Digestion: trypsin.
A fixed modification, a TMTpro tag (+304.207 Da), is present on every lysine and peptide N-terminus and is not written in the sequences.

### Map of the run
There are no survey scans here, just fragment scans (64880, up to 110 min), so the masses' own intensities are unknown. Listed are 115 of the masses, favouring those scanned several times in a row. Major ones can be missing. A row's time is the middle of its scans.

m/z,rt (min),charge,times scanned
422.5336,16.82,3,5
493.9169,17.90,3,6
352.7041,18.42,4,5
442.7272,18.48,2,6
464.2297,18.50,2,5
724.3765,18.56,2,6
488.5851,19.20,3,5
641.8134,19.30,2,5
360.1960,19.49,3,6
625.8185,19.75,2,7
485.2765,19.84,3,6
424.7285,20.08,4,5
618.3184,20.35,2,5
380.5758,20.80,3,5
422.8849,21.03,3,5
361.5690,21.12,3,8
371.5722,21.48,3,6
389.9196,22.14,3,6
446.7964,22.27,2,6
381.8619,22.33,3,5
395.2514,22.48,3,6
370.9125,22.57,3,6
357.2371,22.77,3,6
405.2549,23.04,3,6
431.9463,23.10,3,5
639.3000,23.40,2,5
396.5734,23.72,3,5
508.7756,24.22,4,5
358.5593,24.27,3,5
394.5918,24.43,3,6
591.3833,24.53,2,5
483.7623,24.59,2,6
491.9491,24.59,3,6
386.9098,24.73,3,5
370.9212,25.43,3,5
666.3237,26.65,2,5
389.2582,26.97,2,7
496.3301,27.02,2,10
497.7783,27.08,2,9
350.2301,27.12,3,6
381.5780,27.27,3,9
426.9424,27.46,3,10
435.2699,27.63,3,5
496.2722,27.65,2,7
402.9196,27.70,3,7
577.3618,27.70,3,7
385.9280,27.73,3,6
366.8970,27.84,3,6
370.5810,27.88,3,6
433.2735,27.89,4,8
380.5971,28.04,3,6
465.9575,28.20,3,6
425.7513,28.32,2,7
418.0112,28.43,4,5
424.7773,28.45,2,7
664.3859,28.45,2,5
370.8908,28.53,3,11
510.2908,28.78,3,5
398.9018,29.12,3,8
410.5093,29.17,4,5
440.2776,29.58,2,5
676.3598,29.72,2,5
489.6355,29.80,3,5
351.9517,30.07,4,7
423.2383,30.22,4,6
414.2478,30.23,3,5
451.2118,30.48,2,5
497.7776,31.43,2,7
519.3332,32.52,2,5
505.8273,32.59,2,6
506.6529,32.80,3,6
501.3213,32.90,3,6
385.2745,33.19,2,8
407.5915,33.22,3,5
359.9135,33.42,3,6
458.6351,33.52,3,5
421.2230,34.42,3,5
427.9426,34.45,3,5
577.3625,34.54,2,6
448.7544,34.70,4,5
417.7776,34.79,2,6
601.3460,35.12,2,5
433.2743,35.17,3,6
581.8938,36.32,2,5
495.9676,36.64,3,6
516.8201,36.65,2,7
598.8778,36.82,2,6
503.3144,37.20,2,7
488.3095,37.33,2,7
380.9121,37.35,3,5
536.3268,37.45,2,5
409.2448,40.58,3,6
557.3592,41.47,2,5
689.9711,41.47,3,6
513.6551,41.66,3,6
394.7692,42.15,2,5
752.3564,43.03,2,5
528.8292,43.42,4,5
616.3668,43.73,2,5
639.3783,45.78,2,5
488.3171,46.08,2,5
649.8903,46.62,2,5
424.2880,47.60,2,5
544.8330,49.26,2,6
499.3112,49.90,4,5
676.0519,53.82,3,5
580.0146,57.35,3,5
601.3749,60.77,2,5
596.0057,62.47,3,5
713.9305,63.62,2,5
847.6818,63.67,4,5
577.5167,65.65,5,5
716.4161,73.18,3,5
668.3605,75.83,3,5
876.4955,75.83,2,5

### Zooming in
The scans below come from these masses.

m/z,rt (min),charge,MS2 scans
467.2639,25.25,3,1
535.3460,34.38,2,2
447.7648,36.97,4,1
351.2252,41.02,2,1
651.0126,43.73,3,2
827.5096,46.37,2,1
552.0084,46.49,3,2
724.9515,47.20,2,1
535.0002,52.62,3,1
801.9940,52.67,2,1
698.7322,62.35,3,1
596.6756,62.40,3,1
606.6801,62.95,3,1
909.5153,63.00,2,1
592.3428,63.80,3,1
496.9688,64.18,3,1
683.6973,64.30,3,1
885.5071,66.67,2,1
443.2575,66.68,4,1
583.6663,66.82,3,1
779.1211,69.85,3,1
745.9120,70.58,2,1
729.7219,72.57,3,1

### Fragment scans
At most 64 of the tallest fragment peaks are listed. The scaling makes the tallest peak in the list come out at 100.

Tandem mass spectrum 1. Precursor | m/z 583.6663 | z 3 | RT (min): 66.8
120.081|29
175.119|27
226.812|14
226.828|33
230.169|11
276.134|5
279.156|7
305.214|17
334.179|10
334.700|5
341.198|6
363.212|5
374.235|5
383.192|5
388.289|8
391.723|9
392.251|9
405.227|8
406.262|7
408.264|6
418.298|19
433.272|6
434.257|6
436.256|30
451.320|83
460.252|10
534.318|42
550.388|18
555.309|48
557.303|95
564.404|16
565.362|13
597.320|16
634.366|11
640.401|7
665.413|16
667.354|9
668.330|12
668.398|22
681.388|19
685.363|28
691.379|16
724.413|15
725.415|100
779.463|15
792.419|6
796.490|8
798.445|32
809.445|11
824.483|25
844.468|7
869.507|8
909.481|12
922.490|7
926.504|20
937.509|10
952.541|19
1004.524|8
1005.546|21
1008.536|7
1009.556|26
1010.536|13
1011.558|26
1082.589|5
Matches:
- TQFQAGFDVK, firm, 99%
Assigned peaks: 451.320 = y1, 550.388 = y2, 665.413 = y3, 869.507 = y5, 406.262 = b1, 534.318 = b2, 681.388 = b3, 809.445 = b4, 937.509 = b6, 792.419 = b4-NH3, 276.134 = int(AGF), 120.081 = imm. F, 305.214 = tag ion

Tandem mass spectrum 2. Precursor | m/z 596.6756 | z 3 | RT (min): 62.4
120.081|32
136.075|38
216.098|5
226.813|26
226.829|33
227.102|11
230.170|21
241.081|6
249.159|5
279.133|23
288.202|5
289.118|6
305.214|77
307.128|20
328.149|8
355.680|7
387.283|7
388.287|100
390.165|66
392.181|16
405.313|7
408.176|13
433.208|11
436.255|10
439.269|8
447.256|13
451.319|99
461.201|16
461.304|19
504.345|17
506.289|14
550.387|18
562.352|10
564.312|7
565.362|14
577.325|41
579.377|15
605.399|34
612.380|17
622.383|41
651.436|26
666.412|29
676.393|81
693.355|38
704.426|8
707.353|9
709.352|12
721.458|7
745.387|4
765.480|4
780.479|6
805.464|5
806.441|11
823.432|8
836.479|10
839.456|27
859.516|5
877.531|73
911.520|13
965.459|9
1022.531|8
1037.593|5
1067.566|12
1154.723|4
Matches:
- NSAVYLDVGNK, firm, 99%
Assigned peaks: 451.319 = y1, 565.362 = y2, 622.383 = y3, 721.458 = y4, 836.479 = y5, 506.289 = b2, 577.325 = b3, 676.393 = b4, 839.456 = b5, 1067.566 = b7, 704.426 = y4-NH3, 392.181 = int(YLD), 447.256 = int(AVYL), 136.075 = imm. Y, 305.214 = tag ion

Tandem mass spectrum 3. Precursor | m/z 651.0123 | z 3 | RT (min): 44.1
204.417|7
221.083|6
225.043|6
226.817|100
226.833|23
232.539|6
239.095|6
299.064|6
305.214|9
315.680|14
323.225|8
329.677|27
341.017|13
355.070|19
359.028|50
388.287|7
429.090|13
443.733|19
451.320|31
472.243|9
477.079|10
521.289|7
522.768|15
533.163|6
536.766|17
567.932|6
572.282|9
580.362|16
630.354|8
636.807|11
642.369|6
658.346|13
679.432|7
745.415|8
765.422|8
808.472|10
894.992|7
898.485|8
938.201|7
Matches:
- ESHLN[+0.9840]GEAEVEK, firm, 98%
Assigned peaks: 451.320 = y1, 580.362 = y2, 679.432 = y3, 808.472 = y4, 521.289 = b2, 658.346 = b3, 329.677 = b3²⁺, 443.733 = b5²⁺, 472.243 = b6²⁺, 536.766 = b7²⁺, 572.282 = b8²⁺, 636.807 = b9²⁺, 630.354 = a3, 305.214 = tag ion

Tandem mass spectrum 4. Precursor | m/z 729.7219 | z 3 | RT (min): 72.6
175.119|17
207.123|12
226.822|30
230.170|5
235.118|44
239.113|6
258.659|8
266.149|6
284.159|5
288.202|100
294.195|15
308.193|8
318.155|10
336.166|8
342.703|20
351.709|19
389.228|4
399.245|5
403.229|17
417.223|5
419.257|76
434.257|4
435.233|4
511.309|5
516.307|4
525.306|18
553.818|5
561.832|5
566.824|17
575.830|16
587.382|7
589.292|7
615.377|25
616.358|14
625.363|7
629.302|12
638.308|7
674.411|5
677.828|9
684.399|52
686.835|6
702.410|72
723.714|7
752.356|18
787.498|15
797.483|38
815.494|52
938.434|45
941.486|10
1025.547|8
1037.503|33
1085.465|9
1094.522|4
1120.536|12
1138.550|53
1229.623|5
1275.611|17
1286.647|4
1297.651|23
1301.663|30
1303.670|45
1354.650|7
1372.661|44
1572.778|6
Matches:
- NPVSIPHTVWYADDIR, firm, 99%
Assigned peaks: 175.119 = y1, 288.202 = y2, 403.229 = y3, 589.292 = y5, 752.356 = y6, 938.434 = y7, 1037.503 = y8, 1138.550 = y9, 1275.611 = y10, 638.308 = y10²⁺, 1372.661 = y11, 686.835 = y11²⁺, 1572.778 = y13, 419.257 = b1, 516.307 = b2, 615.377 = b3, 702.410 = b4, 815.494 = b5, 525.306 = b7²⁺, 575.830 = b8²⁺, 625.363 = b9²⁺, 1120.536 = y9-H2O, 629.302 = y10-H2O²⁺, 1354.650 = y11-H2O, 677.828 = y11-H2O²⁺, 684.399 = b4-H2O, 797.483 = b5-H2O, 566.824 = b8-H2O²⁺, 616.358 = b9-H2O²⁺, 587.382 = a3, 674.411 = a4, 787.498 = a5, 723.714 = p-H2O³⁺, 207.123 = int(PH-CO), 235.118 = int(PH), 239.113 = int(HT), 266.149 = int(PVS-H2O), 284.159 = int(PVS), 318.155 = int(PHT-H2O), 336.166 = int(PHT), 435.233 = int(SIPH)

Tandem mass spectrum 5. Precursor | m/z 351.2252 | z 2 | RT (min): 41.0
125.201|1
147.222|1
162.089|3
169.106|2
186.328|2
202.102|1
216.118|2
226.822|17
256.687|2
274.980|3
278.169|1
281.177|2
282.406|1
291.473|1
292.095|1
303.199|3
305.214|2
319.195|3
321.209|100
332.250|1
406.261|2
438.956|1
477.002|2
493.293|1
Matches: none found

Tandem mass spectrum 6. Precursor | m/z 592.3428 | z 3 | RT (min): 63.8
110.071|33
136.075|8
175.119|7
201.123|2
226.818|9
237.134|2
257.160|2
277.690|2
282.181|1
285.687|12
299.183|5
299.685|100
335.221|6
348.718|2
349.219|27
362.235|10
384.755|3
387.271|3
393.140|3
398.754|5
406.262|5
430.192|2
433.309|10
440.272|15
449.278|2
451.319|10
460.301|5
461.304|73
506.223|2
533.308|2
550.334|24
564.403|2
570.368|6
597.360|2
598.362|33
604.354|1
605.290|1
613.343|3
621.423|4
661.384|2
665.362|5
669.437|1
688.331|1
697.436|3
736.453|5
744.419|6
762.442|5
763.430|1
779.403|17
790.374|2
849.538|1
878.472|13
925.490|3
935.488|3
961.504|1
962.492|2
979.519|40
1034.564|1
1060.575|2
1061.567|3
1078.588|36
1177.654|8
Matches:
- GVHVVTVNDYLVR, firm, 99%
Assigned peaks: 175.119 = y1, 387.271 = y3, 550.334 = y4, 665.362 = y5, 779.403 = y6, 878.472 = y7, 979.519 = y8, 1078.588 = y9, 1177.654 = y10, 362.235 = b1, 461.304 = b2, 598.362 = b3, 299.685 = b3²⁺, 697.436 = b4, 349.219 = b4²⁺, 398.754 = b5²⁺, 449.278 = b6²⁺, 613.343 = b9²⁺, 257.160 = y2-NH3, 533.308 = y4-NH3, 961.504 = y8-H2O, 962.492 = y8-NH3, 1060.575 = y9-H2O, 1061.567 = y9-NH3, 440.272 = b6-H2O²⁺, 433.309 = a2, 570.368 = a3, 669.437 = a4, 201.123 = int(VT), 237.134 = int(VH), 393.140 = int(NDY), 430.192 = int(TVND), 506.223 = int(NDYL), 110.071 = imm. H, 136.075 = imm. Y

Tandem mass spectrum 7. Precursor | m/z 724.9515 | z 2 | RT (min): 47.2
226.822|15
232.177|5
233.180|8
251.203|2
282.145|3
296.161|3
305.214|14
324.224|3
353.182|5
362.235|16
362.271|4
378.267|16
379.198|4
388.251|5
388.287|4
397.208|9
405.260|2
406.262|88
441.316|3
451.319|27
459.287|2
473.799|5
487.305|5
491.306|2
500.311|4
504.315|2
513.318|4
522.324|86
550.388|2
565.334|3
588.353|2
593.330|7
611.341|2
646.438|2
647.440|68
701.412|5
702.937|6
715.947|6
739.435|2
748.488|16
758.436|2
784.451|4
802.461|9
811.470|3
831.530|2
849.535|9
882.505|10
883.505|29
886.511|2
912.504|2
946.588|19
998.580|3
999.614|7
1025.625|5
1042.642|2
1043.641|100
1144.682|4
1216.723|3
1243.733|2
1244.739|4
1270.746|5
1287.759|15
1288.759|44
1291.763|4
Matches:
- TPPTTPVK, firm, 99%
Assigned peaks: 451.319 = y1, 550.388 = y2, 647.440 = y3, 748.488 = y4, 849.535 = y5, 946.588 = y6, 473.799 = y6²⁺, 1043.641 = y7, 522.324 = y7²⁺, 406.262 = b1, 701.412 = b4, 802.461 = b5, 998.580 = b7, 831.530 = y5-H2O, 1025.625 = y7-H2O, 513.318 = y7-H2O²⁺, 784.451 = b5-H2O, 378.267 = a1, 715.947 = p-H2O²⁺, 296.161 = int(PPT), 397.208 = int(PPTT), 593.330 = int(PPTTPV), 305.214 = tag ion

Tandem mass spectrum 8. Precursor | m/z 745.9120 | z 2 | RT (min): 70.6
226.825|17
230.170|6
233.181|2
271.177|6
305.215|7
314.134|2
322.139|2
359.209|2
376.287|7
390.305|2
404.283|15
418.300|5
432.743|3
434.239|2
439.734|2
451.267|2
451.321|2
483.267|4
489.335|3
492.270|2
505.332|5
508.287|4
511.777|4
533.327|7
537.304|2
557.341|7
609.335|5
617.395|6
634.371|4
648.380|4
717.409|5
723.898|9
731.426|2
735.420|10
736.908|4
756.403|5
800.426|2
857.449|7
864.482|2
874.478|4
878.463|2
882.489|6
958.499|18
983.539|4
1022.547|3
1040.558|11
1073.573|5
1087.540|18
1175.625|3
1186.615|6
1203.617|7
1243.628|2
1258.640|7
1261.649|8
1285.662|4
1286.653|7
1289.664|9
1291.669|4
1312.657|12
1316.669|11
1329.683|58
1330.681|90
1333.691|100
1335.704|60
Matches:
- VETTFTGYLR, firm, 99%
Assigned peaks: 451.267 = y3, 508.287 = y4, 609.335 = y5, 756.403 = y6, 857.449 = y7, 958.499 = y8, 1087.540 = y9, 404.283 = b1, 533.327 = b2, 634.371 = b3, 735.420 = b4, 882.489 = b5, 983.539 = b6, 1040.558 = b7, 1203.617 = b8, 271.177 = y2-NH3, 434.239 = y3-NH3, 717.409 = b4-H2O, 864.482 = b5-H2O, 1022.547 = b7-H2O, 376.287 = a1, 505.332 = a2, 1175.625 = a8, 736.908 = p-H2O²⁺, 322.139 = int(TGY), 305.215 = tag ion

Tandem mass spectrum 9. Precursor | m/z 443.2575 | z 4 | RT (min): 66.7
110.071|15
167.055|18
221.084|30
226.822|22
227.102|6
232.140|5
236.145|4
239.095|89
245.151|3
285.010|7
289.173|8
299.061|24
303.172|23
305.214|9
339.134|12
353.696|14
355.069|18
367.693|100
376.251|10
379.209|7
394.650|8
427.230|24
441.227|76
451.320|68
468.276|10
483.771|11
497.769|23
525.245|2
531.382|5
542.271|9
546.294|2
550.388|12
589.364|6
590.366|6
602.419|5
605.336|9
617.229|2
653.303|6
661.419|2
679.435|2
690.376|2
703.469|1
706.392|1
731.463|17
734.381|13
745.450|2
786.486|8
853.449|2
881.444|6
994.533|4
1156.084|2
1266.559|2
Matches:
- YHEFLPEVK, firm, 99%
Assigned peaks: 451.320 = y1, 550.388 = y2, 679.435 = y3, 468.276 = b1, 605.336 = b2, 303.172 = b2²⁺, 734.381 = b3, 367.693 = b3²⁺, 881.444 = b4, 441.227 = b4²⁺, 994.533 = b5, 497.769 = b5²⁺, 546.294 = b6²⁺, 661.419 = y3-H2O, 853.449 = a4, 227.102 = int(PE), 110.071 = imm. H, 305.214 = tag ion

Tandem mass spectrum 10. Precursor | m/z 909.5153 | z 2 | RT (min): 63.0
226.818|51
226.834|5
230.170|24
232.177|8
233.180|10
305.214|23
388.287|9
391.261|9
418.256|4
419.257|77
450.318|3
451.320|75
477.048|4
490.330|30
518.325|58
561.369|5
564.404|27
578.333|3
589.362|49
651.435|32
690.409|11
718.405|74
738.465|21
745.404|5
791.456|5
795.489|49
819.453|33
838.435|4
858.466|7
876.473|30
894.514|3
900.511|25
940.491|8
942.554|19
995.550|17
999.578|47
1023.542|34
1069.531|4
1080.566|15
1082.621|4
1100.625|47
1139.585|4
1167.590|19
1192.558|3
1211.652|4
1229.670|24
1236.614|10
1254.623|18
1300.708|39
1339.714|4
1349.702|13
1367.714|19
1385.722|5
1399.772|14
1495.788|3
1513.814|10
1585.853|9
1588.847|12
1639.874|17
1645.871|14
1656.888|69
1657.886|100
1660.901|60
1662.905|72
Matches:
- NVAETGFGSSLK, firm, 99%
Assigned peaks: 451.320 = y1, 564.404 = y2, 651.435 = y3, 738.465 = y4, 795.489 = y5, 942.554 = y6, 999.578 = y7, 1100.625 = y8, 1229.670 = y9, 1300.708 = y10, 1399.772 = y11, 419.257 = b1, 518.325 = b2, 589.362 = b3, 718.405 = b4, 819.453 = b5, 876.473 = b6, 1023.542 = b7, 1080.566 = b8, 1167.590 = b9, 1254.623 = b10, 1367.714 = b11, 1082.621 = y8-H2O, 1211.652 = y9-H2O, 858.466 = b6-H2O, 1236.614 = b10-H2O, 1349.702 = b11-H2O, 391.261 = a1, 490.330 = a2, 561.369 = a3, 690.409 = a4, 791.456 = a5, 995.550 = a7, 1339.714 = a11, 900.511 = p-H2O²⁺, 305.214 = tag ion

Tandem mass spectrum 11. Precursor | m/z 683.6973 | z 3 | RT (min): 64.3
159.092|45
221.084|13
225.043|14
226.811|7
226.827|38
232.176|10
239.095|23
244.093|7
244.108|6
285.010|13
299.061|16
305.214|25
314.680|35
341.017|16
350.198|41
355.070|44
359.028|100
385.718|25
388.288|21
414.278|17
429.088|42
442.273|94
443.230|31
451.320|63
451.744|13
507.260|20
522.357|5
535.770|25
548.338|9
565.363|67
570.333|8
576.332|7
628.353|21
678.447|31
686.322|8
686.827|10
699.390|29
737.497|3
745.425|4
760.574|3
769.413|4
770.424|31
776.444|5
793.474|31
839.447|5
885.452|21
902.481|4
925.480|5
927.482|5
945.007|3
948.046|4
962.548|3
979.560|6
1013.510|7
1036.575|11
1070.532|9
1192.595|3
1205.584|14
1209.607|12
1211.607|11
Matches:
- HWAAN[+0.9840]QGWDLNK, firm, 99%
Assigned peaks: 451.320 = y1, 565.363 = y2, 678.447 = y3, 793.474 = y4, 979.560 = y5, 1036.575 = y6, 442.273 = b1, 628.353 = b2, 314.680 = b2²⁺, 699.390 = b3, 350.198 = b3²⁺, 770.424 = b4, 385.718 = b4²⁺, 885.452 = b5, 443.230 = b5²⁺, 1013.510 = b6, 507.260 = b6²⁺, 1070.532 = b7, 535.770 = b7²⁺, 686.322 = b9²⁺, 548.338 = y2-NH3, 776.444 = y4-NH3, 414.278 = a1, 244.093 = int(N[+0.9840]Q), 244.108 = int(GW), 159.092 = imm. W, 305.214 = tag ion, 686.827 = b9²⁺+i

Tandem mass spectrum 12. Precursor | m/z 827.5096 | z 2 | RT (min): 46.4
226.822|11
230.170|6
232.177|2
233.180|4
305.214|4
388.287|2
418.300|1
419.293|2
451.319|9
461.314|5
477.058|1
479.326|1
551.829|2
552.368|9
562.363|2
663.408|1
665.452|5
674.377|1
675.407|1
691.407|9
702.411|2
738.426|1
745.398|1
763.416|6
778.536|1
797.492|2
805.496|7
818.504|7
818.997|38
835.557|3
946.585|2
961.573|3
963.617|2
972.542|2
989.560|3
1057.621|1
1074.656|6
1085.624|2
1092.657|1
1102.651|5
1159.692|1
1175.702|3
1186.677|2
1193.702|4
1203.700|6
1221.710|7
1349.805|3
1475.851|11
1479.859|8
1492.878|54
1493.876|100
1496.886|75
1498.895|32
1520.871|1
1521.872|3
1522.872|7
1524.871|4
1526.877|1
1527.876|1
Matches:
- RTEQGLITK, firm, 99%
Assigned peaks: 451.319 = y1, 552.368 = y2, 665.452 = y3, 778.536 = y4, 835.557 = y5, 963.617 = y6, 1092.657 = y7, 1193.702 = y8, 461.314 = b1, 562.363 = b2, 691.407 = b3, 989.560 = b6, 1102.651 = b7, 551.829 = b7²⁺, 1203.700 = b8, 946.585 = y6-NH3, 1074.656 = y7-H2O, 1175.702 = y8-H2O, 674.377 = b3-NH3, 972.542 = b6-NH3, 1085.624 = b7-NH3, 1186.677 = b8-NH3, 663.408 = a3, 961.573 = a6, 818.504 = p-H2O²⁺, 818.997 = p-NH3²⁺, 305.214 = tag ion

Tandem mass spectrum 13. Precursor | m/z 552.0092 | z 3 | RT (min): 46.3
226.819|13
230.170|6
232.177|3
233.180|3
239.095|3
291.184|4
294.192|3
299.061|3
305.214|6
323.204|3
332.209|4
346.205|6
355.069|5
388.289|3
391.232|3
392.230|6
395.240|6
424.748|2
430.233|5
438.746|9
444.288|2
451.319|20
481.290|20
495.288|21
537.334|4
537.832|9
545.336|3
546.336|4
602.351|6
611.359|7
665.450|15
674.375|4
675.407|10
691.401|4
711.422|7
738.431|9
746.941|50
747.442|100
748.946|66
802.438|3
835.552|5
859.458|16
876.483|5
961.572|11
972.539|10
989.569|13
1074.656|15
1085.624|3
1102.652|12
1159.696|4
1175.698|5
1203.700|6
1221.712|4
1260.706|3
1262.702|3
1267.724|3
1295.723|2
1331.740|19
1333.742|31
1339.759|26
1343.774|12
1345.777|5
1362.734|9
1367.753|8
The same neutral mass as scan 12, in a different charge state and at about the same time. The peaks in common include scan 12's b3, b6, b7, b8, y1, y3 and y5.
Matches:
- RTEQGLITK, firm, 99%
Assigned peaks: 451.319 = y1, 665.450 = y3, 835.552 = y5, 691.401 = b3, 346.205 = b3²⁺, 876.483 = b5, 438.746 = b5²⁺, 989.569 = b6, 495.288 = b6²⁺, 1102.652 = b7, 1203.700 = b8, 602.351 = b8²⁺, 537.832 = y7-H2O²⁺, 1175.698 = y8-H2O, 545.336 = b2-NH3, 674.375 = b3-NH3, 802.438 = b4-NH3, 859.458 = b5-NH3, 430.233 = b5-NH3²⁺, 972.539 = b6-NH3, 1085.624 = b7-NH3, 961.572 = a6, 1074.656 = a7, 546.336 = p-NH3³⁺, 305.214 = tag ion

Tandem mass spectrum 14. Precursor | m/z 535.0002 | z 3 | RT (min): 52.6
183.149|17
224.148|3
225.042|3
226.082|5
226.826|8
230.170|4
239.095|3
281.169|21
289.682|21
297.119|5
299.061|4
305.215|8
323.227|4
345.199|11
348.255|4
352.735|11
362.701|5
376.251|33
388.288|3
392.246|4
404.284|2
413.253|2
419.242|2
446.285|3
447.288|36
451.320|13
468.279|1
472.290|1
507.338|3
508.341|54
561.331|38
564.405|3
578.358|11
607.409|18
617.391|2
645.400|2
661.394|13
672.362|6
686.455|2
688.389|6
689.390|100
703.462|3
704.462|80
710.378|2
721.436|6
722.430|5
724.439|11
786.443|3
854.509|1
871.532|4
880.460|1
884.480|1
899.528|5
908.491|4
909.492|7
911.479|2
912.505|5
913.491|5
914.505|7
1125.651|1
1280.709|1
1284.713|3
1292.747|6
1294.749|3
Matches:
- AANQPIPVGK, firm, 99%
Assigned peaks: 451.320 = y1, 508.341 = y2, 607.409 = y3, 704.462 = y4, 352.735 = y4²⁺, 376.251 = b1, 447.288 = b2, 561.331 = b3, 689.390 = b4, 786.443 = b5, 899.528 = b6, 686.455 = y4-H2O, 672.362 = b4-NH3, 348.255 = a1, 661.394 = a4, 871.532 = a6, 305.215 = tag ion

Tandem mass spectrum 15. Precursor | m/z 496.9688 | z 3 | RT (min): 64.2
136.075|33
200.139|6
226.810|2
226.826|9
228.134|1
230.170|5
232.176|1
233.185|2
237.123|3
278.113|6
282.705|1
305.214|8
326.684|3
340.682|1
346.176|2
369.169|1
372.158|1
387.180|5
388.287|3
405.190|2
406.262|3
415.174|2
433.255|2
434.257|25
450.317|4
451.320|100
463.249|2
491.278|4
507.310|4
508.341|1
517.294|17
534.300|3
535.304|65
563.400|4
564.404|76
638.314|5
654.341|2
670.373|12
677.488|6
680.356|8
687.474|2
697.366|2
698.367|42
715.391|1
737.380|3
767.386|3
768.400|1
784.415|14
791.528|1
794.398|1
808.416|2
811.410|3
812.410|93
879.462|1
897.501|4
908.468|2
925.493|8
Matches:
- ETYNILK, firm, 99%
Assigned peaks: 451.320 = y1, 564.404 = y2, 282.705 = y2²⁺, 677.488 = y3, 791.528 = y4, 434.257 = b1, 535.304 = b2, 698.367 = b3, 812.410 = b4, 925.493 = b5, 517.294 = b2-H2O, 680.356 = b3-H2O, 794.398 = b4-H2O, 908.468 = b5-NH3, 406.262 = a1, 507.310 = a2, 670.373 = a3, 784.415 = a4, 897.501 = a5, 200.139 = int(NI-CO), 228.134 = int(NI), 278.113 = int(YN), 136.075 = imm. Y, 305.214 = tag ion

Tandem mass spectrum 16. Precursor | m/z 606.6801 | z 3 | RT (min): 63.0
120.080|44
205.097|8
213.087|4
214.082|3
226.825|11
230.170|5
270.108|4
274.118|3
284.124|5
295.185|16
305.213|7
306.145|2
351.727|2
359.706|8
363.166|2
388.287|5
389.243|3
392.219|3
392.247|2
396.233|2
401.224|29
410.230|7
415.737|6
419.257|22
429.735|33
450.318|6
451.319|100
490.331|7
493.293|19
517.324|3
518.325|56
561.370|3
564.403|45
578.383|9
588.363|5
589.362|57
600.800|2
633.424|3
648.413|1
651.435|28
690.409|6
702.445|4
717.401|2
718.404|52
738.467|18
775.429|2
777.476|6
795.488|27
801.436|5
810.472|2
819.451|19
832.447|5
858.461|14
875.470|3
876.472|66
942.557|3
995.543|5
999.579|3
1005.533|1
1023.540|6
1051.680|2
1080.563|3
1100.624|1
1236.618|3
Same neutral mass as scan 10, in a different charge state and at about the same time. Recurring here: scan 10's y1, y2, y3, y4, y5, y6, y7 and y8.
Matches:
- NVAETGFGSSLK, firm, 99%
Assigned peaks: 451.319 = y1, 564.403 = y2, 651.435 = y3, 738.467 = y4, 795.488 = y5, 942.557 = y6, 999.579 = y7, 1100.624 = y8, 419.257 = b1, 518.325 = b2, 589.362 = b3, 718.404 = b4, 819.451 = b5, 876.472 = b6, 1023.540 = b7, 1080.563 = b8, 633.424 = y3-H2O, 777.476 = y5-H2O, 389.243 = y5-H2O²⁺, 801.436 = b5-H2O, 858.461 = b6-H2O, 1005.533 = b7-H2O, 1236.618 = b10-H2O, 490.331 = a2, 561.370 = a3, 690.409 = a4, 995.543 = a7, 205.097 = int(GF), 306.145 = int(TGF), 363.166 = int(TGFG), 120.080 = imm. F, 305.213 = tag ion

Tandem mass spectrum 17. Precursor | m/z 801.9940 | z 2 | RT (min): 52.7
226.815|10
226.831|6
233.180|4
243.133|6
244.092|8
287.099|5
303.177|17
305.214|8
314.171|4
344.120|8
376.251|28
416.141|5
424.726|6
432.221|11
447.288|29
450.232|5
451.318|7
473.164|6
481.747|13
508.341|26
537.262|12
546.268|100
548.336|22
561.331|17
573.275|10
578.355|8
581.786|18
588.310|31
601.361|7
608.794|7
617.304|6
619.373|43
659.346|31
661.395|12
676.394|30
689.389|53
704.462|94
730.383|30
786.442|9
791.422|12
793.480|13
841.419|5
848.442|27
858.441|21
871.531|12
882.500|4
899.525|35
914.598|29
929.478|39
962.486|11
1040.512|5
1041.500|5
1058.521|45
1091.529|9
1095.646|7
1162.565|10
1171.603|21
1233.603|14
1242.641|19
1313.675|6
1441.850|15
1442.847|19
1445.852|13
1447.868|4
The same neutral mass as scan 14, in a different charge state and at about the same time. Shared peaks include that scan's b2, b3, b4, b5, b6, y1, y2 and y4.
Matches:
- AANQPIPVGK, firm, 99%
Assigned peaks: 451.318 = y1, 508.341 = y2, 704.462 = y4, 914.598 = y6, 376.251 = b1, 447.288 = b2, 561.331 = b3, 689.389 = b4, 786.442 = b5, 899.525 = b6, 1095.646 = b8, 882.500 = b6-NH3, 661.395 = a4, 871.531 = a6, 793.480 = p-NH3²⁺, 305.214 = tag ion

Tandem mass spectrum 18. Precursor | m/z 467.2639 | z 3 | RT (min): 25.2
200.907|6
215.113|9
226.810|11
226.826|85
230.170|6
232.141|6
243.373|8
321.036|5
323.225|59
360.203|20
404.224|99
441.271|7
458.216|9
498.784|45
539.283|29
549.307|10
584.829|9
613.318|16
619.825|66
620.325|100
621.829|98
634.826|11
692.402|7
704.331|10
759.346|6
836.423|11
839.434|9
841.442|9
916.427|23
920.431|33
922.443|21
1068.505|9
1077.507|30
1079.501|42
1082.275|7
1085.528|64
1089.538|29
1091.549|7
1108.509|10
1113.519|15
Matches: no confident match

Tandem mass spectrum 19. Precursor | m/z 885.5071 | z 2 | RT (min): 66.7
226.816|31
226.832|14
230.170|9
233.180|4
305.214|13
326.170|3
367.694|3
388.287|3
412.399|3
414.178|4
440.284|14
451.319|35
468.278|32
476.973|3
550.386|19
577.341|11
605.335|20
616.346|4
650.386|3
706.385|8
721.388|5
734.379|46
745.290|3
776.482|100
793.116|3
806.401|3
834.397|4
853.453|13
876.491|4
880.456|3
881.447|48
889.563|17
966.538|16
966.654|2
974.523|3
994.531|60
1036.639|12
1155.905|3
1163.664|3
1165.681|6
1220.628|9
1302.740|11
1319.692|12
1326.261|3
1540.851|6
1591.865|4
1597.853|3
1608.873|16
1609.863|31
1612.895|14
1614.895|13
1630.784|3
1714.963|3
The same neutral mass as scan 9, at another charge and at about the same time. The peaks in common include that scan's b1, b2, b3, b4, b5, y1 and y2.
Matches:
- YHEFLPEVK, firm, 99%
Assigned peaks: 451.319 = y1, 550.386 = y2, 776.482 = y4, 889.563 = y5, 1036.639 = y6, 1165.681 = y7, 1302.740 = y8, 468.278 = b1, 605.335 = b2, 734.379 = b3, 881.447 = b4, 994.531 = b5, 1220.628 = b7, 1319.692 = b8, 440.284 = a1, 577.341 = a2, 706.385 = a3, 853.453 = a4, 966.538 = a5, 326.170 = int(PEV), 414.178 = int(HEF), 305.214 = tag ion

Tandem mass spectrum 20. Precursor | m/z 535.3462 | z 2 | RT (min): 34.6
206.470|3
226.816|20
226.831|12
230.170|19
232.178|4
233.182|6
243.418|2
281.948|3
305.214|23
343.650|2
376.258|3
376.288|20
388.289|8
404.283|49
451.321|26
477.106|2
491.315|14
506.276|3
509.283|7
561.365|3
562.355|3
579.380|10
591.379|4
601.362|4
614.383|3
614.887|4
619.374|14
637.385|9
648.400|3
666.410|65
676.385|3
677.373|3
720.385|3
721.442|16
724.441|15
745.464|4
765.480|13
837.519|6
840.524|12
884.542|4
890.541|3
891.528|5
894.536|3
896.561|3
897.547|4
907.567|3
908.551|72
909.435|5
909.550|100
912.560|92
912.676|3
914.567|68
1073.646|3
Matches: no confident match

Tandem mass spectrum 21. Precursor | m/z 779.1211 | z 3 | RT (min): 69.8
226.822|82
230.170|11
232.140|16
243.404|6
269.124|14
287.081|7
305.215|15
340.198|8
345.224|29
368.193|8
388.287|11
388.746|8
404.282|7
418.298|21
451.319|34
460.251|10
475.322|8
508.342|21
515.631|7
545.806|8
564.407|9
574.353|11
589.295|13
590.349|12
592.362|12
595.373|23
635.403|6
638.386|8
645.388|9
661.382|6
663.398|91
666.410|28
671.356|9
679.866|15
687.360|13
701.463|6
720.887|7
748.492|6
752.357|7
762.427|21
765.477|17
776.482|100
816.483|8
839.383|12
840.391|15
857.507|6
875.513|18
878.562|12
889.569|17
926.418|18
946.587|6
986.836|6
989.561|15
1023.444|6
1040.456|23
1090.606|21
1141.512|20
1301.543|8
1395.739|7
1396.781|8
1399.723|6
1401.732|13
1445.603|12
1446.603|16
Matches:
- VADATINTPNGVLVASGK, firm, 99%
Assigned peaks: 451.319 = y1, 508.342 = y2, 595.373 = y3, 666.410 = y4, 765.477 = y5, 878.562 = y6, 404.282 = b1, 475.322 = b2, 590.349 = b3, 661.382 = b4, 762.427 = b5, 875.513 = b6, 989.561 = b7, 1090.606 = b8, 857.507 = b6-H2O, 269.124 = int(PNG), 368.193 = int(PNGV), 305.215 = tag ion

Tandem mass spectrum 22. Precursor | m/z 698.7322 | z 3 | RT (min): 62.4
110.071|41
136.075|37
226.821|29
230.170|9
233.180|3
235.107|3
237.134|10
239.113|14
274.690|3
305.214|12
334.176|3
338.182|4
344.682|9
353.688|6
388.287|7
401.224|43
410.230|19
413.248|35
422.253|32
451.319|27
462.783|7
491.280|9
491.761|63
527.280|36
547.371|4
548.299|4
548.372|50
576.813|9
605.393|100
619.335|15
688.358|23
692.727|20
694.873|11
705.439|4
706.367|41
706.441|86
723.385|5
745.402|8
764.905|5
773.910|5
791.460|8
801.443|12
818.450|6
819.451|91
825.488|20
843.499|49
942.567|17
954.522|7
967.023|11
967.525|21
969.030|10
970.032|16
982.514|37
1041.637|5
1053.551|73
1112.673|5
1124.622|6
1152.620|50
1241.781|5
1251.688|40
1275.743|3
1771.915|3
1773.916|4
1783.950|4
Matches:
- GEGASLYAVVHTGPK, firm, 99%
Assigned peaks: 451.319 = y1, 548.372 = y2, 274.690 = y2²⁺, 605.393 = y3, 706.441 = y4, 843.499 = y5, 422.253 = y5²⁺, 942.567 = y6, 1041.637 = y7, 1112.673 = y8, 1275.743 = y9, 491.280 = b2, 548.299 = b3, 619.335 = b4, 706.367 = b5, 819.451 = b6, 982.514 = b7, 1053.551 = b8, 1152.620 = b9, 1251.688 = b10, 694.873 = b11²⁺, 745.402 = b12²⁺, 773.910 = b13²⁺, 825.488 = y5-H2O, 413.248 = y5-H2O²⁺, 462.783 = y6-H2O²⁺, 688.358 = b5-H2O, 801.443 = b6-H2O, 764.905 = b13-H2O²⁺, 791.460 = a6, 954.522 = a7, 1124.622 = a9, 692.727 = p-H2O³⁺, 235.107 = int(YA), 237.134 = int(VH), 239.113 = int(HT), 334.176 = int(YAV), 338.182 = int(VHT), 110.071 = imm. H, 136.075 = imm. Y, 305.214 = tag ion

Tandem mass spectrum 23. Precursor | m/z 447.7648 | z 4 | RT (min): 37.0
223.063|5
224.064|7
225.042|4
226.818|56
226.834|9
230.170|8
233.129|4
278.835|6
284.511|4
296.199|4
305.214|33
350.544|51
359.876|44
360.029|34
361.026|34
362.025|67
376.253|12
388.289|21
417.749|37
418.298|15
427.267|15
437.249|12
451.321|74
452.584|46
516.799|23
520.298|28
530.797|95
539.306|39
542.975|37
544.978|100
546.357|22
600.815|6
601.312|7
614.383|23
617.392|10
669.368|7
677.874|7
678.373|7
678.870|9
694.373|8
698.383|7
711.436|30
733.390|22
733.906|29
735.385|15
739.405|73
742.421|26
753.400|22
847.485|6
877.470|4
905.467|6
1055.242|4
Matches:
- AYRRPEPYK, fair, 80%
Assigned peaks: 451.321 = y1, 614.383 = y2, 711.436 = y3, 376.253 = b1, 284.511 = b4³⁺, 359.876 = b6³⁺, 669.368 = b8²⁺, 698.383 = y8-NH3²⁺, 417.749 = b4-NH3²⁺, 530.797 = b6-NH3²⁺, 539.306 = int(RRPE), 305.214 = tag ion

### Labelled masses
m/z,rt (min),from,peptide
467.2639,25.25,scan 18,unlabelled
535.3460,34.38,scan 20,unlabelled
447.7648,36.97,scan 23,AYRRPEPYK (uncertain)
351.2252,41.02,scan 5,unlabelled
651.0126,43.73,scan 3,ESHLN[+0.9840]GEAEVEK
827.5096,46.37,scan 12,RTEQGLITK
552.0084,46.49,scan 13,RTEQGLITK
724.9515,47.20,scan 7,TPPTTPVK
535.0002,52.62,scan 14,AANQPIPVGK
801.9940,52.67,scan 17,AANQPIPVGK
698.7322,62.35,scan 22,GEGASLYAVVHTGPK
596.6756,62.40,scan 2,NSAVYLDVGNK
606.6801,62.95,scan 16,NVAETGFGSSLK
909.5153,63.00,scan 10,NVAETGFGSSLK
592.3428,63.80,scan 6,GVHVVTVNDYLVR
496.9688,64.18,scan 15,ETYNILK
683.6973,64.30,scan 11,HWAAN[+0.9840]QGWDLNK
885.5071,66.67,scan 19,YHEFLPEVK
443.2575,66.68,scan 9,YHEFLPEVK
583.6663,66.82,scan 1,TQFQAGFDVK
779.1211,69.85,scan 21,VADATINTPNGVLVASGK
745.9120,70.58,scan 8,VETTFTGYLR
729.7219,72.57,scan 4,NPVSIPHTVWYADDIR